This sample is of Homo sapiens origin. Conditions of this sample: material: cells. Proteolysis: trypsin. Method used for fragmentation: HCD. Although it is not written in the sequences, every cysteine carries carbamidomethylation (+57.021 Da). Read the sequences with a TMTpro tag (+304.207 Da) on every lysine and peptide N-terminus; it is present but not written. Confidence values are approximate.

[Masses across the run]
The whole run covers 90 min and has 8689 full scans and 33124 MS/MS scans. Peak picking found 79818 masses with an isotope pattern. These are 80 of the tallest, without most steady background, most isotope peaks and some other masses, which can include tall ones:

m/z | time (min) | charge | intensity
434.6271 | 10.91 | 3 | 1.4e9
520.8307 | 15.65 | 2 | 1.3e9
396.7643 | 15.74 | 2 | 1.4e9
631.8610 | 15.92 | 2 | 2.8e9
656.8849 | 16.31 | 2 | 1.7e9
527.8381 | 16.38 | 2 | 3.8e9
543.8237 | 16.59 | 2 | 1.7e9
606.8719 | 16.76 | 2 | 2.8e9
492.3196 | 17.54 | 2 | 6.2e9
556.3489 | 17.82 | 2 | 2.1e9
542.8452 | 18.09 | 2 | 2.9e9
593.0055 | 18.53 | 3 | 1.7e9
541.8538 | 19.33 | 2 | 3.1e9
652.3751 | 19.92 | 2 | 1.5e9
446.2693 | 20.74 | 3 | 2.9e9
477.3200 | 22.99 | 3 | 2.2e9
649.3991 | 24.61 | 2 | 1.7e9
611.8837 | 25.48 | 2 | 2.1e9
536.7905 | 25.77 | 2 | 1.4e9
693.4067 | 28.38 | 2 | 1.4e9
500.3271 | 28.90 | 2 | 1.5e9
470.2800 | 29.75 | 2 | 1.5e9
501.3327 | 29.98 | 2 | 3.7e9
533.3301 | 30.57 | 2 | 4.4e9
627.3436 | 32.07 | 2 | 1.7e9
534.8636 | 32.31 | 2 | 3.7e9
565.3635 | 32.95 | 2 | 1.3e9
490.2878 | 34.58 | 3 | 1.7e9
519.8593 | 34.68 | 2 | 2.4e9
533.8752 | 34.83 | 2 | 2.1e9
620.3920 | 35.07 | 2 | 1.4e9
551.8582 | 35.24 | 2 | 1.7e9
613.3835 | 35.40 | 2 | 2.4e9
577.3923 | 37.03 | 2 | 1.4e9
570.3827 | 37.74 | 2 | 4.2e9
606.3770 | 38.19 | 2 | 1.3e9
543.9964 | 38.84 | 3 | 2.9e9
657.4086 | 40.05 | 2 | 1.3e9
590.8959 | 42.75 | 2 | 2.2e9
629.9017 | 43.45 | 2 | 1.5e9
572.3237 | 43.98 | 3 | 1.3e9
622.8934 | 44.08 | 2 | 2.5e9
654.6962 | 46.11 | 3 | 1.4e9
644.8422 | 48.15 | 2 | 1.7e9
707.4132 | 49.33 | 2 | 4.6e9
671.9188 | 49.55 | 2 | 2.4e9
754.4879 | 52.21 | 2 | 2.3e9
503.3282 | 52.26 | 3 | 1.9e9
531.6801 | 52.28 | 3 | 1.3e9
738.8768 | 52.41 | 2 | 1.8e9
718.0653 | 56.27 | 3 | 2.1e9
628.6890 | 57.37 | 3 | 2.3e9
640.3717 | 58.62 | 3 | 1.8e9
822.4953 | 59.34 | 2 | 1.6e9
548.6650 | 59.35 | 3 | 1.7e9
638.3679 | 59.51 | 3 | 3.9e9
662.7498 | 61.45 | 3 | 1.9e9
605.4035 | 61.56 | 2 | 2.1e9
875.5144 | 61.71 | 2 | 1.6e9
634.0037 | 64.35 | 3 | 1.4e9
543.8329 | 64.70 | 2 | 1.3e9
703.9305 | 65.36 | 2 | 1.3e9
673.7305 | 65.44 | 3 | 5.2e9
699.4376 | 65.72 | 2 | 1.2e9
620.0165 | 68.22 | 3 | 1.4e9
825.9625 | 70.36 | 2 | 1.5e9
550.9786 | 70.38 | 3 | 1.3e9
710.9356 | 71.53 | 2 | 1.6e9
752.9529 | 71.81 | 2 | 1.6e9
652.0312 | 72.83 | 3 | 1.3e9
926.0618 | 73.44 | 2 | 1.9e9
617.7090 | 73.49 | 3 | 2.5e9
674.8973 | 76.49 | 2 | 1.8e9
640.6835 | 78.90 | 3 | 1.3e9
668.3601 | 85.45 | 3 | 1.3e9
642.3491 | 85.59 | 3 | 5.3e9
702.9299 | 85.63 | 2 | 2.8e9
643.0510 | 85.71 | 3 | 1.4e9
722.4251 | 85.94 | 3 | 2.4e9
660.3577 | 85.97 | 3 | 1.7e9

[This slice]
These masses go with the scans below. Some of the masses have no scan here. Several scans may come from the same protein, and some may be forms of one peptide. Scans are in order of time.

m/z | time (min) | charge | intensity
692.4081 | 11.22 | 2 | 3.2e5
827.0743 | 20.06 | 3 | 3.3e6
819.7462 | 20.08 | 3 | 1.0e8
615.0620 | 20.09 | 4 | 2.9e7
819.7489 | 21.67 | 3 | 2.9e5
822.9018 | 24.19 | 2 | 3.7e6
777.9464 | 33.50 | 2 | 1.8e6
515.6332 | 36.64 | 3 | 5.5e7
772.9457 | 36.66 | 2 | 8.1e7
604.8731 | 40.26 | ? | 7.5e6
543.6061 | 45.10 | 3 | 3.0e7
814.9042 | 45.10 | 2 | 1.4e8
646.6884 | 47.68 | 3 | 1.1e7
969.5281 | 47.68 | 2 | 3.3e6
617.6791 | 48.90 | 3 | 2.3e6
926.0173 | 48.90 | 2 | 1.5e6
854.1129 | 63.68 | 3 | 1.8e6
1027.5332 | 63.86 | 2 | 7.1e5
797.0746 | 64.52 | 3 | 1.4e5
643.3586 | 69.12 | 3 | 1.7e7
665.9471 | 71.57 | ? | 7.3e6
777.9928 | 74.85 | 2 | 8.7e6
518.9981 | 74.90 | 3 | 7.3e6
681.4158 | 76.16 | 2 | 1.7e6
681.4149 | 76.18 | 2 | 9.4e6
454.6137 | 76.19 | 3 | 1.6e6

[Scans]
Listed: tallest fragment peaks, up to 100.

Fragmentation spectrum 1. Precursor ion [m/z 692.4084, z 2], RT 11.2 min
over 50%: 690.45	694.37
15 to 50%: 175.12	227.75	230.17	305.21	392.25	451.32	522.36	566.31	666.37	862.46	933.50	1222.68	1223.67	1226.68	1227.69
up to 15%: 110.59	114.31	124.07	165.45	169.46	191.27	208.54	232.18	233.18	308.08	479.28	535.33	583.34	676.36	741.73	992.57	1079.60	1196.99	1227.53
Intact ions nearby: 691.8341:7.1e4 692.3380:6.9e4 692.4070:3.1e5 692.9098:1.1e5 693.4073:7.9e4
Best match: SSSQPAAK
Reliability: 99%
Source protein: Metastasis-associated protein MTA2 (MTA2, O94776)
Ions assigned: y4 at 690.45 | b4 at 694.37 | y1 at 451.32 | b6 at 862.46 | b1 at 392.25 | intact tag at 305.21 | y2 at 522.36 | b3 at 566.31 | a4 at 666.37 | b7 at 933.50 | b4-H2O at 676.36 | y7 at 992.57 | b2 at 479.28

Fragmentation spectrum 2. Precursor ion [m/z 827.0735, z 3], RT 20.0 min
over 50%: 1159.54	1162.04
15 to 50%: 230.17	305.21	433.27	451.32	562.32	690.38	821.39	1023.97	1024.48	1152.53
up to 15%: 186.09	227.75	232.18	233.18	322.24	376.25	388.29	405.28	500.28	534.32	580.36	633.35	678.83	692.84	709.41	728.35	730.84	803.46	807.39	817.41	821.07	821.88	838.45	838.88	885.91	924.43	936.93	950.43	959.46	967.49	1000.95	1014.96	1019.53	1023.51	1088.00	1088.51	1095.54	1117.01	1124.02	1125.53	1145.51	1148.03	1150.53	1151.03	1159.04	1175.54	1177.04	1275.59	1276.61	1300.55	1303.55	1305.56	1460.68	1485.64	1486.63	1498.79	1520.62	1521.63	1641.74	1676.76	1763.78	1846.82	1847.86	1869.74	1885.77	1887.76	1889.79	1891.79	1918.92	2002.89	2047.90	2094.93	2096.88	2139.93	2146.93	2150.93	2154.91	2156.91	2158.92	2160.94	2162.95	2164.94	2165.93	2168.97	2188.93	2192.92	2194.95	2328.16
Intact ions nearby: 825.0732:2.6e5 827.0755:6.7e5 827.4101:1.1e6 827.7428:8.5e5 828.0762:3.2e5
Best match: unassigned

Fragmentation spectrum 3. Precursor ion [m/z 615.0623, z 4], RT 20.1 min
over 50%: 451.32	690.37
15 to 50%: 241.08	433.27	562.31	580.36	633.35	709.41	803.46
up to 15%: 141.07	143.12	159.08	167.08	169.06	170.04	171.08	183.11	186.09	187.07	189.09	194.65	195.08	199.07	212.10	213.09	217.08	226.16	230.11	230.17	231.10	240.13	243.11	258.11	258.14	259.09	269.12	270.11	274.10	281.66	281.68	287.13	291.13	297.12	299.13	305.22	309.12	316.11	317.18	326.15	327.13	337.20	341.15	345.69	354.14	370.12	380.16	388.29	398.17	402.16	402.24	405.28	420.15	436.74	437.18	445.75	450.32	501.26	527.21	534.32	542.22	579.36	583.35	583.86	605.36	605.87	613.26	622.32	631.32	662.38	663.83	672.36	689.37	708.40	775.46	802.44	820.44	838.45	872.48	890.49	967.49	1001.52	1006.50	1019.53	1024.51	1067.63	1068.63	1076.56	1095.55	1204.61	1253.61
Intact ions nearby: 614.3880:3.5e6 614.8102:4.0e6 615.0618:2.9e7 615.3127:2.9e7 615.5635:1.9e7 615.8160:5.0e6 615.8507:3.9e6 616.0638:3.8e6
Best match: QEAGISEGQGTAGEEEEK
Reliability: 99%
Source protein: Density-regulated protein (DENR, O43583)
Ions assigned: b4 at 690.37 | y1 at 451.32 | y2 at 580.36 | b5 at 803.46 | b2 at 562.31 | b3 at 633.35 | y3 at 709.41 | internal EE-H2O at 241.08 | b1 at 433.27 | y4 at 838.45 | internal SE at 217.08 | internal EG at 187.07 | y6 at 1024.51 | y2-H2O^2 at 281.68 | a5 at 775.46 | b6 at 890.49 | internal EE at 259.09 | intact tag at 305.22 | b6-H2O at 872.48 | internal GQ at 186.09 | b7 at 1019.53 | y4-H2O at 820.44 | b8 at 1076.56 | internal SE-CO at 189.09 | y1^2 at 226.16 | y7 at 1095.55 | internal GT-H2O at 141.07 | internal GIS-H2O at 240.13 | internal GT at 159.08 | internal GTA-H2O at 212.10 | internal QGT-H2O at 269.12 | internal EG-H2O at 169.06 | internal SEG at 274.10 | internal EAG at 258.11 | internal SE-H2O at 199.07 | internal EE-CO at 231.10 | b4-H2O at 672.36 | a3 at 605.36 | y9 at 1253.61 | b9 at 1204.61 | a2 at 534.32 | y6-H2O at 1006.50 | internal GTA at 230.11 | y5 at 967.49 | internal GIS at 258.14 | internal QGT at 287.13 | internal GEE at 316.11 | b7-H2O at 1001.52 | internal SEGQ at 402.16 | a4 at 662.38 | internal GQG at 243.11 | a1 at 405.28

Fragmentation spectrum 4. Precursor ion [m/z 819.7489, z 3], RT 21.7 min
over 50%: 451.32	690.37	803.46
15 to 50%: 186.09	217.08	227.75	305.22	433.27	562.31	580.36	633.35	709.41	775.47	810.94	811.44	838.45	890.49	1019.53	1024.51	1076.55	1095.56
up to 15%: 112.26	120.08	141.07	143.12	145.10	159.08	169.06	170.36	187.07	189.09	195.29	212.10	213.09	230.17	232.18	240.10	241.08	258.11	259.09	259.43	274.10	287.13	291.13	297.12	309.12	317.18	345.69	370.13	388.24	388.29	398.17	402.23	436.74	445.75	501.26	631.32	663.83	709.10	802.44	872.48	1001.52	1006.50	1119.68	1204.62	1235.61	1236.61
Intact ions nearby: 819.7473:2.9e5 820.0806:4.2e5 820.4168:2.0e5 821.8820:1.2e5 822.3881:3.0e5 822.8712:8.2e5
The same neutral mass as scan 3, at another charge, but 2 min later. The peaks in common include that scan's b8, b9, y1, y2, y3, y4, y6 and y7.
Best match: QEAGISEGQGTAGEEEEK
Reliability: 99%
Source protein: Density-regulated protein (DENR, O43583)
Ions assigned: b4 at 690.37 | b5 at 803.46 | y1 at 451.32 | y3 at 709.41 | y2 at 580.36 | y4 at 838.45 | y6 at 1024.51 | b6 at 890.49 | b3 at 633.35 | a5 at 775.47 | b7 at 1019.53 | b2 at 562.31 | b1 at 433.27 | internal GQ at 186.09 | internal SE at 217.08 | b8 at 1076.55 | intact tag at 305.22 | y7 at 1095.56 | b9 at 1204.62 | internal EE-H2O at 241.08 | internal EG-H2O at 169.06 | internal EG at 187.07 | b6-H2O at 872.48 | internal GT-H2O at 141.07 | internal SEG at 274.10 | b7-H2O at 1001.52 | internal EE at 259.09 | internal GT at 159.08 | internal EAG at 258.11 | y6-H2O at 1006.50 | y9-H2O isotope at 1236.61 | internal QGT at 287.13 | internal SE-CO at 189.09 | y9-H2O at 1235.61 | internal EAG-H2O at 240.10

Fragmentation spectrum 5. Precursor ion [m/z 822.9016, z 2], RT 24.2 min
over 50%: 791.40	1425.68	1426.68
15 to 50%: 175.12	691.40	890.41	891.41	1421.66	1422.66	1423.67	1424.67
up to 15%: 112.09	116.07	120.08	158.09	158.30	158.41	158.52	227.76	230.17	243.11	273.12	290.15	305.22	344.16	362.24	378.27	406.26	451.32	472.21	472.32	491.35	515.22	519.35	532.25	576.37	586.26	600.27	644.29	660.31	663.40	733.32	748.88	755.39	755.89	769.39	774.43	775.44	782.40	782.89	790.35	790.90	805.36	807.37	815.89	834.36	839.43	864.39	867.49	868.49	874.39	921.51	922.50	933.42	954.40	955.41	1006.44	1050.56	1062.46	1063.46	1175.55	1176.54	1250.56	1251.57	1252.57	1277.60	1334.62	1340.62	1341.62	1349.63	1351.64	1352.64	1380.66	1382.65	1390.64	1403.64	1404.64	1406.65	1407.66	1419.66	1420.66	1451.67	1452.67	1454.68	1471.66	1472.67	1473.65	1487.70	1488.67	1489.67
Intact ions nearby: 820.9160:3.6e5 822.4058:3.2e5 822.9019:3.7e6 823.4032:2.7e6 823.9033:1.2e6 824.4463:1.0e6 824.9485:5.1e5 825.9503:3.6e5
Best match: TIGDM(ox)FQNQDR
Reliability: 99%
Source protein: Peptidyl-prolyl cis-trans isomerase FKBP10 (FKBP10, Q96AY3)
Ions assigned: y1 at 175.12 | y7-CH4SO at 890.41 | b4 at 691.40 | b1 at 406.26 | parent-CH4SO^2 at 790.90 | b2 at 519.35 | a4 at 663.40 | intact tag at 305.22 | y6 at 807.37 | a2 at 491.35 | F immonium at 120.08 | y4-NH3 at 515.22 | a1 at 378.27 | y9-CH4SO at 1062.46 | b10-H2O at 1452.67 | y10-CH4SO at 1175.55 | y1-NH3 at 158.09 | b3 at 576.37 | y4 at 532.25 | R-NH3 immonium at 112.09 | b5-CH4SO at 774.43 | y2 at 290.15 | y6-NH3 at 790.35 | y5 at 660.31 | y2-NH3 at 273.12 | y7 at 954.40

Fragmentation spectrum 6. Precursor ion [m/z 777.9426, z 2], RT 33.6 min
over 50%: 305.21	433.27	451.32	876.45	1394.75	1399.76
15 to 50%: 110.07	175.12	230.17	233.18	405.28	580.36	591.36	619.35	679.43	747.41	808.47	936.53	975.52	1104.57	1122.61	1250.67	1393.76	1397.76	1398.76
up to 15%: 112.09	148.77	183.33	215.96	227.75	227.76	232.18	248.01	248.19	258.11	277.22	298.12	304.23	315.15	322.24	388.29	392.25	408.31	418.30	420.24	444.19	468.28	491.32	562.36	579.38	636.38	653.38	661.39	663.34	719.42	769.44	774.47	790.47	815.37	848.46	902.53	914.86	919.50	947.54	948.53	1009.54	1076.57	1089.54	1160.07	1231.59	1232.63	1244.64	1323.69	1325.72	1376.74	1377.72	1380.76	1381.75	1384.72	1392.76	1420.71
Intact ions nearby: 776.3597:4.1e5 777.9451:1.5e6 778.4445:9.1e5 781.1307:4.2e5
Best match: QWQEVEK
Reliability: 99%
Source protein: Calmodulin-regulated spectrin-associated protein 3 (CAMSAP3, Q9P1Y5)
Ions assigned: b1 at 433.27 | y1 at 451.32 | b4 at 876.45 | intact tag at 305.21 | y6 at 1122.61 | y2 at 580.36 | b6 at 1104.57 | y4 at 808.47 | b2 at 619.35 | b3 at 747.41 | a1 at 405.28 | b5 at 975.52 | y3 at 679.43 | a2 at 591.36 | y5 at 936.53 | a4 at 848.46 | a3 at 719.42 | y4-H2O at 790.47 | y2-H2O at 562.36 | internal WQ at 315.15 | y5-NH3 at 919.50 | internal WQE at 444.19 | a6 at 1076.57 | internal QE at 258.11

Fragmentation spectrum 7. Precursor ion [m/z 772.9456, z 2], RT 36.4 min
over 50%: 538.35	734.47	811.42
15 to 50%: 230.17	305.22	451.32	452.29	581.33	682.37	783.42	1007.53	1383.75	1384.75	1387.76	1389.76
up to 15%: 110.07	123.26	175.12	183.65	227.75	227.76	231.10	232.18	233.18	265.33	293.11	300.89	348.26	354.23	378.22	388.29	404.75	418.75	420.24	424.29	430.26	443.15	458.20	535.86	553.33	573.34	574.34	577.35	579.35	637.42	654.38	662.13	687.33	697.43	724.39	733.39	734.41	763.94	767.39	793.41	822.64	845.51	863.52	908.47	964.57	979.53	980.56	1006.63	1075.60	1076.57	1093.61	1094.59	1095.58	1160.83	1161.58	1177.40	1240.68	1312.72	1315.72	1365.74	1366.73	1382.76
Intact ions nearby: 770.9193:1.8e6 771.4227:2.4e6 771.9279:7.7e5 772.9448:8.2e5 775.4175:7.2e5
Best match: FETEPVSK
Reliability: 99%
Source protein: CD2-associated protein (CD2AP, Q9Y5K6)
Ions assigned: y4 at 734.47 | b4 at 811.42 | y2 at 538.35 | b2 at 581.33 | b1 at 452.29 | intact tag at 305.22 | y1 at 451.32 | b3 at 682.37 | b6 at 1007.53 | a4 at 783.42 | a1 at 424.29 | y6 at 964.57 | b5 at 908.47 | y5 at 863.52 | y7 at 1093.61 | b4-H2O at 793.41 | y5-H2O at 845.51 | a2 at 553.33 | parent-H2O^2 at 763.94 | a3 at 654.38 | y3 at 637.42 | y7-H2O at 1075.60 | internal ET at 231.10

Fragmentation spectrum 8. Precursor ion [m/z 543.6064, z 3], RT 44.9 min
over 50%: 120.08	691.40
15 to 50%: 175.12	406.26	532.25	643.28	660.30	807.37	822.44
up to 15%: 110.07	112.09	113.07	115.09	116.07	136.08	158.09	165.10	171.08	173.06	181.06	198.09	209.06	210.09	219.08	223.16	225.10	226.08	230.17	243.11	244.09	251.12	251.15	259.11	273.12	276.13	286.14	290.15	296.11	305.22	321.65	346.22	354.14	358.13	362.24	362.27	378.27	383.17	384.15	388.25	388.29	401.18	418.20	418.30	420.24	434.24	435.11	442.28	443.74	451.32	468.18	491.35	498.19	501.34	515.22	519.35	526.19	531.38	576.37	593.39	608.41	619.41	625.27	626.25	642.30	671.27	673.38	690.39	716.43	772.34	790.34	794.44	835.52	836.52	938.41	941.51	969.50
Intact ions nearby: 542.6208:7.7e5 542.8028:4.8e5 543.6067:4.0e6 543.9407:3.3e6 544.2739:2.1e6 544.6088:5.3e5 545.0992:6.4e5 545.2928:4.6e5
Compared with scan 5, this peptide measures about 15.99 Da lighter. Shared peaks include scan 5's b2, b3, b4, y1, y2, y4, y5 and y6. Moved by the same mass: scan 5's y7 to 938.41.
Best match: TIGDMFQNQDR
Reliability: 99%
Source protein: Peptidyl-prolyl cis-trans isomerase FKBP10 (FKBP10, Q96AY3)
Ions assigned: b4 at 691.40 | F immonium at 120.08 | y5 at 660.30 | y4 at 532.25 | y1 at 175.12 | b1 at 406.26 | y6 at 807.37 | y5-NH3 at 643.28 | b5 at 822.44 | b2 at 519.35 | b3 at 576.37 | y3 at 418.20 | y4-NH3 at 515.22 | y2 at 290.15 | intact tag at 305.22 | a5 at 794.44 | y5-H2O at 642.30 | y3-NH3 at 401.18 | y1-NH3 at 158.09 | internal QN at 243.11 | internal FQ at 276.13 | y5-H2O^2 at 321.65 | y7 at 938.41 | R-NH3 immonium at 112.09 | y6-NH3 at 790.34 | y2-NH3 at 273.12 | a1 at 378.27 | internal GD at 173.06 | b6 at 969.50 | a2 at 491.35 | b2-H2O at 501.34 | internal IGD at 286.14 | a6 at 941.51 | internal QD at 244.09 | b4-H2O at 673.38 | internal NQD at 358.13

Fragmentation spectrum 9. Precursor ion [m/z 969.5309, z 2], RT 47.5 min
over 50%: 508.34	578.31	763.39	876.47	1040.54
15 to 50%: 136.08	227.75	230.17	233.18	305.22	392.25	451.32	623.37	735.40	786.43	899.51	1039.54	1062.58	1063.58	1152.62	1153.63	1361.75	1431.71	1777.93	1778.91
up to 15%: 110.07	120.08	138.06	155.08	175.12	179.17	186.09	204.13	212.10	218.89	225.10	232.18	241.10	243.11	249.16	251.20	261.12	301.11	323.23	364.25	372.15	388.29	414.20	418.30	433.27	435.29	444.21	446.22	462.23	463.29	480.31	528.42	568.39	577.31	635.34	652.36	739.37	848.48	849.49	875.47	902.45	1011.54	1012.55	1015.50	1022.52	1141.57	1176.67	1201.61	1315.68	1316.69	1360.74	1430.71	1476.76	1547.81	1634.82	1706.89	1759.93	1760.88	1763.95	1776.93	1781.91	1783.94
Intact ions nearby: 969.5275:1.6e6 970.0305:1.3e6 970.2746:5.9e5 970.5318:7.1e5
Best match: SADGQIYIYDGK
Reliability: 99%
Source protein: WD repeat-containing protein 1 (WDR1, O75083)
Ions assigned: y2 at 508.34 | b5 at 763.39 | b6 at 876.47 | b3 at 578.31 | y4 at 786.43 | b1 at 392.25 | b7 at 1039.54 | y3 at 623.37 | y5 at 899.51 | intact tag at 305.22 | b8 at 1152.62 | y1 at 451.32 | Y immonium at 136.08 | a5 at 735.40 | y6 at 1062.58 | b4 at 635.34 | b2 at 463.29 | a6 at 848.48 | y8^2 at 652.36 | a7 at 1011.54 | a2 at 435.29 | a1 at 364.25 | b9 isotope at 1316.69 | y9 at 1360.74 | b10 at 1430.71 | internal DGQ at 301.11 | internal GQ at 186.09 | b9 at 1315.68 | internal ADGQ at 372.15 | b7-NH3 at 1022.52 | internal GQIY at 462.23 | internal DGQI at 414.20

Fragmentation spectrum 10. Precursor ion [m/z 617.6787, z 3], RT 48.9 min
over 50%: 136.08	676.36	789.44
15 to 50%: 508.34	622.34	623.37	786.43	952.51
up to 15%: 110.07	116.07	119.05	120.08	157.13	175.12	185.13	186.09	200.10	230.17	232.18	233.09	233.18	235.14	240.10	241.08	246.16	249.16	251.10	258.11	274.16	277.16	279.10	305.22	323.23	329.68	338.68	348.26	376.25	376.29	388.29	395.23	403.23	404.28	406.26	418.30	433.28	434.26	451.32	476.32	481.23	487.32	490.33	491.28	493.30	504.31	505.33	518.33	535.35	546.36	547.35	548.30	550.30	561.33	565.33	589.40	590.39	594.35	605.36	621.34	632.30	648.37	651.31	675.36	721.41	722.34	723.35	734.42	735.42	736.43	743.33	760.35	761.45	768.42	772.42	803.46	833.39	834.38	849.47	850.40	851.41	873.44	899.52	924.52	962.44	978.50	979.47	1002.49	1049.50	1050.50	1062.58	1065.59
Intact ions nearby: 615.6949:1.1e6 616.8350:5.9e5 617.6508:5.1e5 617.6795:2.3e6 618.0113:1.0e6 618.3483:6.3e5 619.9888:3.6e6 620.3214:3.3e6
Compared with scan 9, the neutral mass is about 87.03 Da lighter. Recurring here: that scan's y1, y2, y3, y4, y5 and y6. Shifted by that mass: that scan's b2 to 376.25 (b1 here), b3 to 491.28 (b2 here), b4 to 548.30 (b3 here), b5 to 676.36 (b4 here), b6 to 789.44 (b5 here).
Best match: ADGQIYIYDGK
Reliability: 99%
Source protein: WD repeat-containing protein 1 (WDR1, O75083)
Ions assigned: Y immonium at 136.08 | b4 at 676.36 | b5 at 789.44 | y2 at 508.34 | y4 at 786.43 | y3 at 623.37 | b6 at 952.51 | y1 at 451.32 | internal IY-CO at 249.16 | a4 at 648.37 | a5 at 761.45 | b1 at 376.25 | intact tag at 305.22 | b2 at 491.28 | b3 at 548.30 | y5 at 899.52 | a6 at 924.52 | internal IY at 277.16 | y3-H2O at 605.36 | internal YD-CO at 251.10 | internal YD at 279.10 | y2-H2O at 490.33 | internal GQ at 186.09 | a1 at 348.26 | y4-H2O at 768.42 | b5-NH3 at 772.42 | y6 at 1062.58 | b7 at 1065.59

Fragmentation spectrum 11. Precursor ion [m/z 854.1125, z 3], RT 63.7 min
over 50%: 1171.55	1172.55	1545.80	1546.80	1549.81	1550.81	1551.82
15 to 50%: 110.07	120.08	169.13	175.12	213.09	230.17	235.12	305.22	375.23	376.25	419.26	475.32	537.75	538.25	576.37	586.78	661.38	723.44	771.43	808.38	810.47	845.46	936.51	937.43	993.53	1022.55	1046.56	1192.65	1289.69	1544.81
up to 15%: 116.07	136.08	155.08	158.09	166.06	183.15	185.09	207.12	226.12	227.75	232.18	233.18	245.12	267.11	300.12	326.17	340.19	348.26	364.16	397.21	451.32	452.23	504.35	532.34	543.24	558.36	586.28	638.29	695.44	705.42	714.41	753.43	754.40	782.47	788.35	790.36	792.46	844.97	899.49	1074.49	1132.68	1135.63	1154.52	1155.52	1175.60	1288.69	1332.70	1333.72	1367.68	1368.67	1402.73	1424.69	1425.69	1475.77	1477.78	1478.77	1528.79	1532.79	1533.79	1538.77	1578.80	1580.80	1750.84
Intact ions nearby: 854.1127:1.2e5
Best match: AVTFSPDLGPVPHEGLGEYNR via the M+1 peak
Reliability: 99%
Source protein: Calmodulin-regulated spectrin-associated protein 3 (CAMSAP3, Q9P1Y5)
Ions assigned: y10 isotope at 1172.55 | y10 at 1171.55 | b5 at 810.47 | y1 at 175.12 | y7 at 808.38 | y8 at 937.43 | b7 at 1022.55 | b3 at 576.37 | b4 at 723.44 | b2 at 475.32 | b1 at 376.25 | H immonium at 110.07 | F immonium at 120.08 | y10^2 isotope at 586.78 | intact tag at 305.22 | y9^2 isotope at 538.25 | y9^2 at 537.75 | b10 at 1289.69 | b9 at 1192.65 | y13 isotope at 1425.69 | y9 at 1074.49 | y10^2 at 586.28 | b5-H2O at 792.46 | Y immonium at 136.08 | y12 isotope at 1368.67 | y13 at 1424.69 | y10-NH3 isotope at 1155.52 | y5 at 638.29 | internal SPD at 300.12 | y12 at 1367.68 | b3-H2O at 558.36 | y10-NH3 at 1154.52 | y1-NH3 at 158.09 | y3 at 452.23 | b8 at 1135.63 | internal PHE at 364.16 | a4 at 695.44 | a1 at 348.26 | b4-H2O at 705.42 | internal PDL at 326.17 | a5 at 782.47

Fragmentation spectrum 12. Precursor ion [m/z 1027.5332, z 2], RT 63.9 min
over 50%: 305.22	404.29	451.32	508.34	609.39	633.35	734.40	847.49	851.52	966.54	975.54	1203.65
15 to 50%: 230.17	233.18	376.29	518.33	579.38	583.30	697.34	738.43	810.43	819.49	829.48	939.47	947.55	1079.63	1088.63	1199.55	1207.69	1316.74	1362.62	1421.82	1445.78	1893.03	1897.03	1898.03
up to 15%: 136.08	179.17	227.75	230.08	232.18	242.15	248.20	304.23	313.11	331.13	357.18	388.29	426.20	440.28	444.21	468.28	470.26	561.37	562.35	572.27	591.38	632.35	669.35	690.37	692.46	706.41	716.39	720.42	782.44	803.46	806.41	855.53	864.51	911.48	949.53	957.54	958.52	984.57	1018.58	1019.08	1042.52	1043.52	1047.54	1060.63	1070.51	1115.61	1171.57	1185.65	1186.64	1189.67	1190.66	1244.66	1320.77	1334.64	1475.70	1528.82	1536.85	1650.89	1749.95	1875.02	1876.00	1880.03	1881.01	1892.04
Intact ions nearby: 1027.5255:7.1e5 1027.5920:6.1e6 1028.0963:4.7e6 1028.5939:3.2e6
Best match: YDNLEMEYLQK
Reliability: 90%
Source protein: Nuclear pore complex protein Nup133 (NUP133, Q8WUM0)
Ions assigned: y1 at 451.32 | intact tag at 305.22 | b5 at 939.47 | b7 at 1199.55 | b2 at 583.30 | b3 at 697.34 | y2 at 579.38 | b8 at 1362.62 | b4 at 810.43 | y3 at 692.46 | b1 at 468.28 | y4 at 855.53 | b6 at 1070.51 | b9 at 1475.70 | y6 at 1115.61 | y2-NH3 at 562.35 | a1 at 440.28 | a4 at 782.44 | a5 at 911.48 | Y immonium at 136.08 | y5 at 984.57 | y2-H2O at 561.37 | a6 isotope at 1043.52 | y7 at 1244.66 | a6 at 1042.52 | a3 at 669.35
Probable co-eluting peptide: VNDTIQIDLETGK/2 at m/z 1027.59, with y2 at 508.34 | b2 at 518.33 | y3 at 609.39 | b3 at 633.35 | b4 at 734.40 | y4 at 738.43 | b5 at 847.49 | y5 at 851.52 | y6 at 966.54 | b6 at 975.54 | y7 at 1079.63 | b7 at 1088.63 | b8 at 1203.65 | y8 at 1207.69 | b9 at 1316.74 | y9 at 1320.77 | y10 at 1421.82 | b10 at 1445.78 | y12 at 1650.89

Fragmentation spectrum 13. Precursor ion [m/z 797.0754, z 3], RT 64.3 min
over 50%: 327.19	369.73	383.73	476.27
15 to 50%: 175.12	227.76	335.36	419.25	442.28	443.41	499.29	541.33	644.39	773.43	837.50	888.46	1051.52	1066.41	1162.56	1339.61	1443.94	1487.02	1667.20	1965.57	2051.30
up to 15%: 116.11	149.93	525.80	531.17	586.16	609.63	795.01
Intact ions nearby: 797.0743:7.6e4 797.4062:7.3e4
Best match: HGPGLANVCQYDEWIAVR
Reliability: 99%
Source protein: GAS2-like protein 3 (GAS2L3, Q86XJ1)
Ions assigned: b4^2 at 327.19 | b7^2 at 476.27 | b5^2 at 383.73 | y8 at 1051.52 | y10 at 1339.61 | b6^2 at 419.25 | b1 at 442.28 | y1 at 175.12 | b2 at 499.29 | y6 at 773.43 | y9-NH3 at 1162.56 | y7 at 888.46 | b6 at 837.50 | y5 at 644.39 | b8^2 at 525.80

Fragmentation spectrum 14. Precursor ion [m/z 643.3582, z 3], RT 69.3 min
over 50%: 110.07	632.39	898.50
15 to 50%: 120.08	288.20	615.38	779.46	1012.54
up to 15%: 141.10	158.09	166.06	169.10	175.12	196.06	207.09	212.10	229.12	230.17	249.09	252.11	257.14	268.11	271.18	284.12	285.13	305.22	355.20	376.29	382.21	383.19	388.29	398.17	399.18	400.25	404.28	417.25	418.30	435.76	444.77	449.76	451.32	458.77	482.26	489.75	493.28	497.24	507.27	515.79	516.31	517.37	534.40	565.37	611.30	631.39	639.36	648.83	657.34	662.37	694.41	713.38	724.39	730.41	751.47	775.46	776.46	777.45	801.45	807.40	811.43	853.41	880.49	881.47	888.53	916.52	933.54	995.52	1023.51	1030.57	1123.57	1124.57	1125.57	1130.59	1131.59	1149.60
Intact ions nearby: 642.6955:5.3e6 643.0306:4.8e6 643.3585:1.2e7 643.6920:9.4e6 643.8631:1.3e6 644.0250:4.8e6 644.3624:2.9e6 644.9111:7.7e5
Best match: VIDFHNPADVVEIR
Reliability: 99%
Source protein: Peptidyl-prolyl cis-trans isomerase FKBP10 (FKBP10, Q96AY3)
Ions assigned: H immonium at 110.07 | y8 at 898.50 | b3 at 632.39 | b4 at 779.46 | y5 at 615.38 | y2 at 288.20 | F immonium at 120.08 | y9 at 1012.54 | b1 at 404.28 | y1 at 175.12 | a4 at 751.47 | y6 at 730.41 | b6^2 at 515.79 | y7 at 801.45 | internal FH at 285.13 | internal HN at 252.11 | b5^2 at 458.77 | internal PAD at 284.12 | b2 at 517.37 | internal PADV at 383.19 | a1 at 376.29 | y9-NH3 at 995.52 | internal FHN at 399.18 | intact tag at 305.22 | internal PADVVE at 611.30 | internal PADVV at 482.26 | y2-NH3 at 271.18 | y3 at 417.25 | y4 at 516.31 | a5 at 888.53 | y10 at 1149.60 | internal FH-CO at 257.14 | b9^2 at 657.34 | y1-NH3 at 158.09 | internal PA-CO at 141.10 | b5 at 916.52 | y8^2 at 449.76 | y8-NH3 at 881.47 | y8-H2O at 880.49 | internal ID at 229.12 | internal PA at 169.10 | y10-H2O at 1131.59 | internal NPAD at 398.17 | y11^2 at 648.83 | y6-NH3 at 713.38 | b6 at 1030.57 | internal NP at 212.10 | b6-NH3^2 at 507.27

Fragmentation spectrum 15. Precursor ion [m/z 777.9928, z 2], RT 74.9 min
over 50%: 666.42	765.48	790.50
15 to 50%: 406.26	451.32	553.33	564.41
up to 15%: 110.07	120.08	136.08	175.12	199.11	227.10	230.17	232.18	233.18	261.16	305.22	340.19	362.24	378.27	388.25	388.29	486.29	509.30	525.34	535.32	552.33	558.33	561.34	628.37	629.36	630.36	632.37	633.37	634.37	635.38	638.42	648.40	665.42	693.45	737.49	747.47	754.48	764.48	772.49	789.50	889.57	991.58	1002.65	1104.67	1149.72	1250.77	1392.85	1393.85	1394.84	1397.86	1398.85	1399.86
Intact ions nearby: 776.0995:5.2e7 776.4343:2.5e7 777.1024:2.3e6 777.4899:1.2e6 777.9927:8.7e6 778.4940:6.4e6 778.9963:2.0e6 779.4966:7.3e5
Best match: TFLVPEIK
Reliability: 99%
Source protein: Calmodulin-regulated spectrin-associated protein 3 (CAMSAP3, Q9P1Y5)
Ions assigned: y4 at 790.50 | b3 at 666.42 | b4 at 765.48 | b2 at 553.33 | y1 at 451.32 | b1 at 406.26 | y2 at 564.41 | a3 at 638.42 | y5 at 889.57 | a4 at 737.49 | intact tag at 305.22 | a2 at 525.34 | b6 at 991.58 | internal PE at 227.10 | b2-H2O at 535.32 | y3 at 693.45 | F immonium at 120.08 | a1 at 378.27 | y7 at 1149.72 | y6 at 1002.65 | b7 at 1104.67 | y4-H2O at 772.49 | internal PEI at 340.19 | internal FL at 261.16 | b4-H2O at 747.47 | b3-H2O at 648.40 | internal PE-CO at 199.11

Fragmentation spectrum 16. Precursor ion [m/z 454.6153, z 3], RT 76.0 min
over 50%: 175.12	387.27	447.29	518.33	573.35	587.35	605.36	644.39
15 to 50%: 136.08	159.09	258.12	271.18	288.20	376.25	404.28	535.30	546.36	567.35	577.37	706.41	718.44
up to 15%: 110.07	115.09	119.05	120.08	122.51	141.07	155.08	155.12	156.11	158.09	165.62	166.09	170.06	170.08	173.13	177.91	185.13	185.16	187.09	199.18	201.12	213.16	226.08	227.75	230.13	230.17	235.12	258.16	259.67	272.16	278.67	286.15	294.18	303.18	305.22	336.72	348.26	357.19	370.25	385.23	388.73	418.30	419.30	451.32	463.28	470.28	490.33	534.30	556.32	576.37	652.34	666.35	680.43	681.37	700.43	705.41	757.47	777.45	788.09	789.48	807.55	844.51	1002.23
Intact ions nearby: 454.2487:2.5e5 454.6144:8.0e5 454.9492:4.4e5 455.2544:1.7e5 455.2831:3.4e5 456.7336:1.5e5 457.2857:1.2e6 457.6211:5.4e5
Best match: AAASLAWVLR
Reliability: 99%
Source protein: Calmodulin-regulated spectrin-associated protein 3 (CAMSAP3, Q9P1Y5)
Ions assigned: b4 at 605.36 | y5 at 644.39 | y4 at 573.35 | b4-H2O at 587.35 | b2 at 447.29 | b3 at 518.33 | y3 at 387.27 | y1 at 175.12 | W immonium at 159.09 | b1 at 376.25 | internal AW at 258.12 | a4 at 577.37 | y2-NH3 at 271.18 | y2 at 288.20 | b5 at 718.44 | y6 at 757.47 | internal WV-CO at 258.16 | internal SL-CO at 173.13 | y4-NH3^2 at 278.67 | intact tag at 305.22 | y1-NH3 at 158.09 | b6 at 789.48 | b5-H2O at 700.43 | internal VL-CO at 185.16 | internal WV at 286.15 | internal AWV at 357.19 | y3-NH3 at 370.25 | internal AW-CO at 230.13 | y7 at 844.51 | a1 at 348.26 | a2 at 419.30 | y4-NH3 at 556.32 | a3 at 490.33 | internal VL at 213.16 | internal SL at 201.12 | internal LAWV at 470.28 | internal ASL at 272.16 | internal LA at 185.13

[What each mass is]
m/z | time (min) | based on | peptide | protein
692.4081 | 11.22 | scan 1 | SSSQPAAK | MTA2
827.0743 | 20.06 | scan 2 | unknown | -
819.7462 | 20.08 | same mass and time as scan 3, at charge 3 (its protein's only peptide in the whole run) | QEAGISEGQGTAGEEEEK | DENR (rests on one peptide)
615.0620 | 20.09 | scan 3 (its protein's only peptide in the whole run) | QEAGISEGQGTAGEEEEK | DENR (rests on one peptide)
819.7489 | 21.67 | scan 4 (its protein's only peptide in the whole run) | QEAGISEGQGTAGEEEEK | DENR (rests on one peptide)
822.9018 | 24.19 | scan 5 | TIGDM(ox)FQNQDR | FKBP10
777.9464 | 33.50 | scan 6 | QWQEVEK | CAMSAP3
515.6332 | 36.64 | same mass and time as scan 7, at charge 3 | FETEPVSK | CD2AP
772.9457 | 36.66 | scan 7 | FETEPVSK | CD2AP
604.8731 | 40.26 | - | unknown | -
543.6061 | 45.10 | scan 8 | TIGDMFQNQDR | FKBP10
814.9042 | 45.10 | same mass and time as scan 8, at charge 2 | TIGDMFQNQDR | FKBP10
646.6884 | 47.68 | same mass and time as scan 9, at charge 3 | SADGQIYIYDGK | WDR1
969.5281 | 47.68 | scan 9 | SADGQIYIYDGK | WDR1
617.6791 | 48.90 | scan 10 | ADGQIYIYDGK | WDR1
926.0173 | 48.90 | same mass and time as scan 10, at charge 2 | ADGQIYIYDGK | WDR1
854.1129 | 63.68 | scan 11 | AVTFSPDLGPVPHEGLGEYNR via the M+1 peak | CAMSAP3
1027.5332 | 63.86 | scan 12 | YDNLEMEYLQK | NUP133
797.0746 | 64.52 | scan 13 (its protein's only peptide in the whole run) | HGPGLANVCQYDEWIAVR | GAS2L3 (rests on one peptide)
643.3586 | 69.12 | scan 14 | VIDFHNPADVVEIR | FKBP10
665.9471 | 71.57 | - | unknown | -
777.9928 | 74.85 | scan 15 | TFLVPEIK | CAMSAP3
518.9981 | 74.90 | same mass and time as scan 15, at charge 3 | TFLVPEIK | CAMSAP3
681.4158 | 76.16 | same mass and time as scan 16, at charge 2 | AAASLAWVLR | CAMSAP3
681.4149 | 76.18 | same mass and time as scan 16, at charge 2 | AAASLAWVLR | CAMSAP3
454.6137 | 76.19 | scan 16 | AAASLAWVLR | CAMSAP3

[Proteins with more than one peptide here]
- Scans 5, 8 and 14: 2 peptides of Peptidyl-prolyl cis-trans isomerase FKBP10 (FKBP10, Q96AY3). These scans cover residues 370-383 and 546-556 of its 582 residues.
- Scans 6, 11, 15 and 16: 4 peptides of Calmodulin-regulated spectrin-associated protein 3 (CAMSAP3, Q9P1Y5). These scans cover residues 15-22, 34-43, 681-701 and 922-928 of its 1249 residues.
- Scans 9 and 10: 2 peptides of WD repeat-containing protein 1 (WDR1, O75083). These scans cover residues 208-219 of its 606 residues.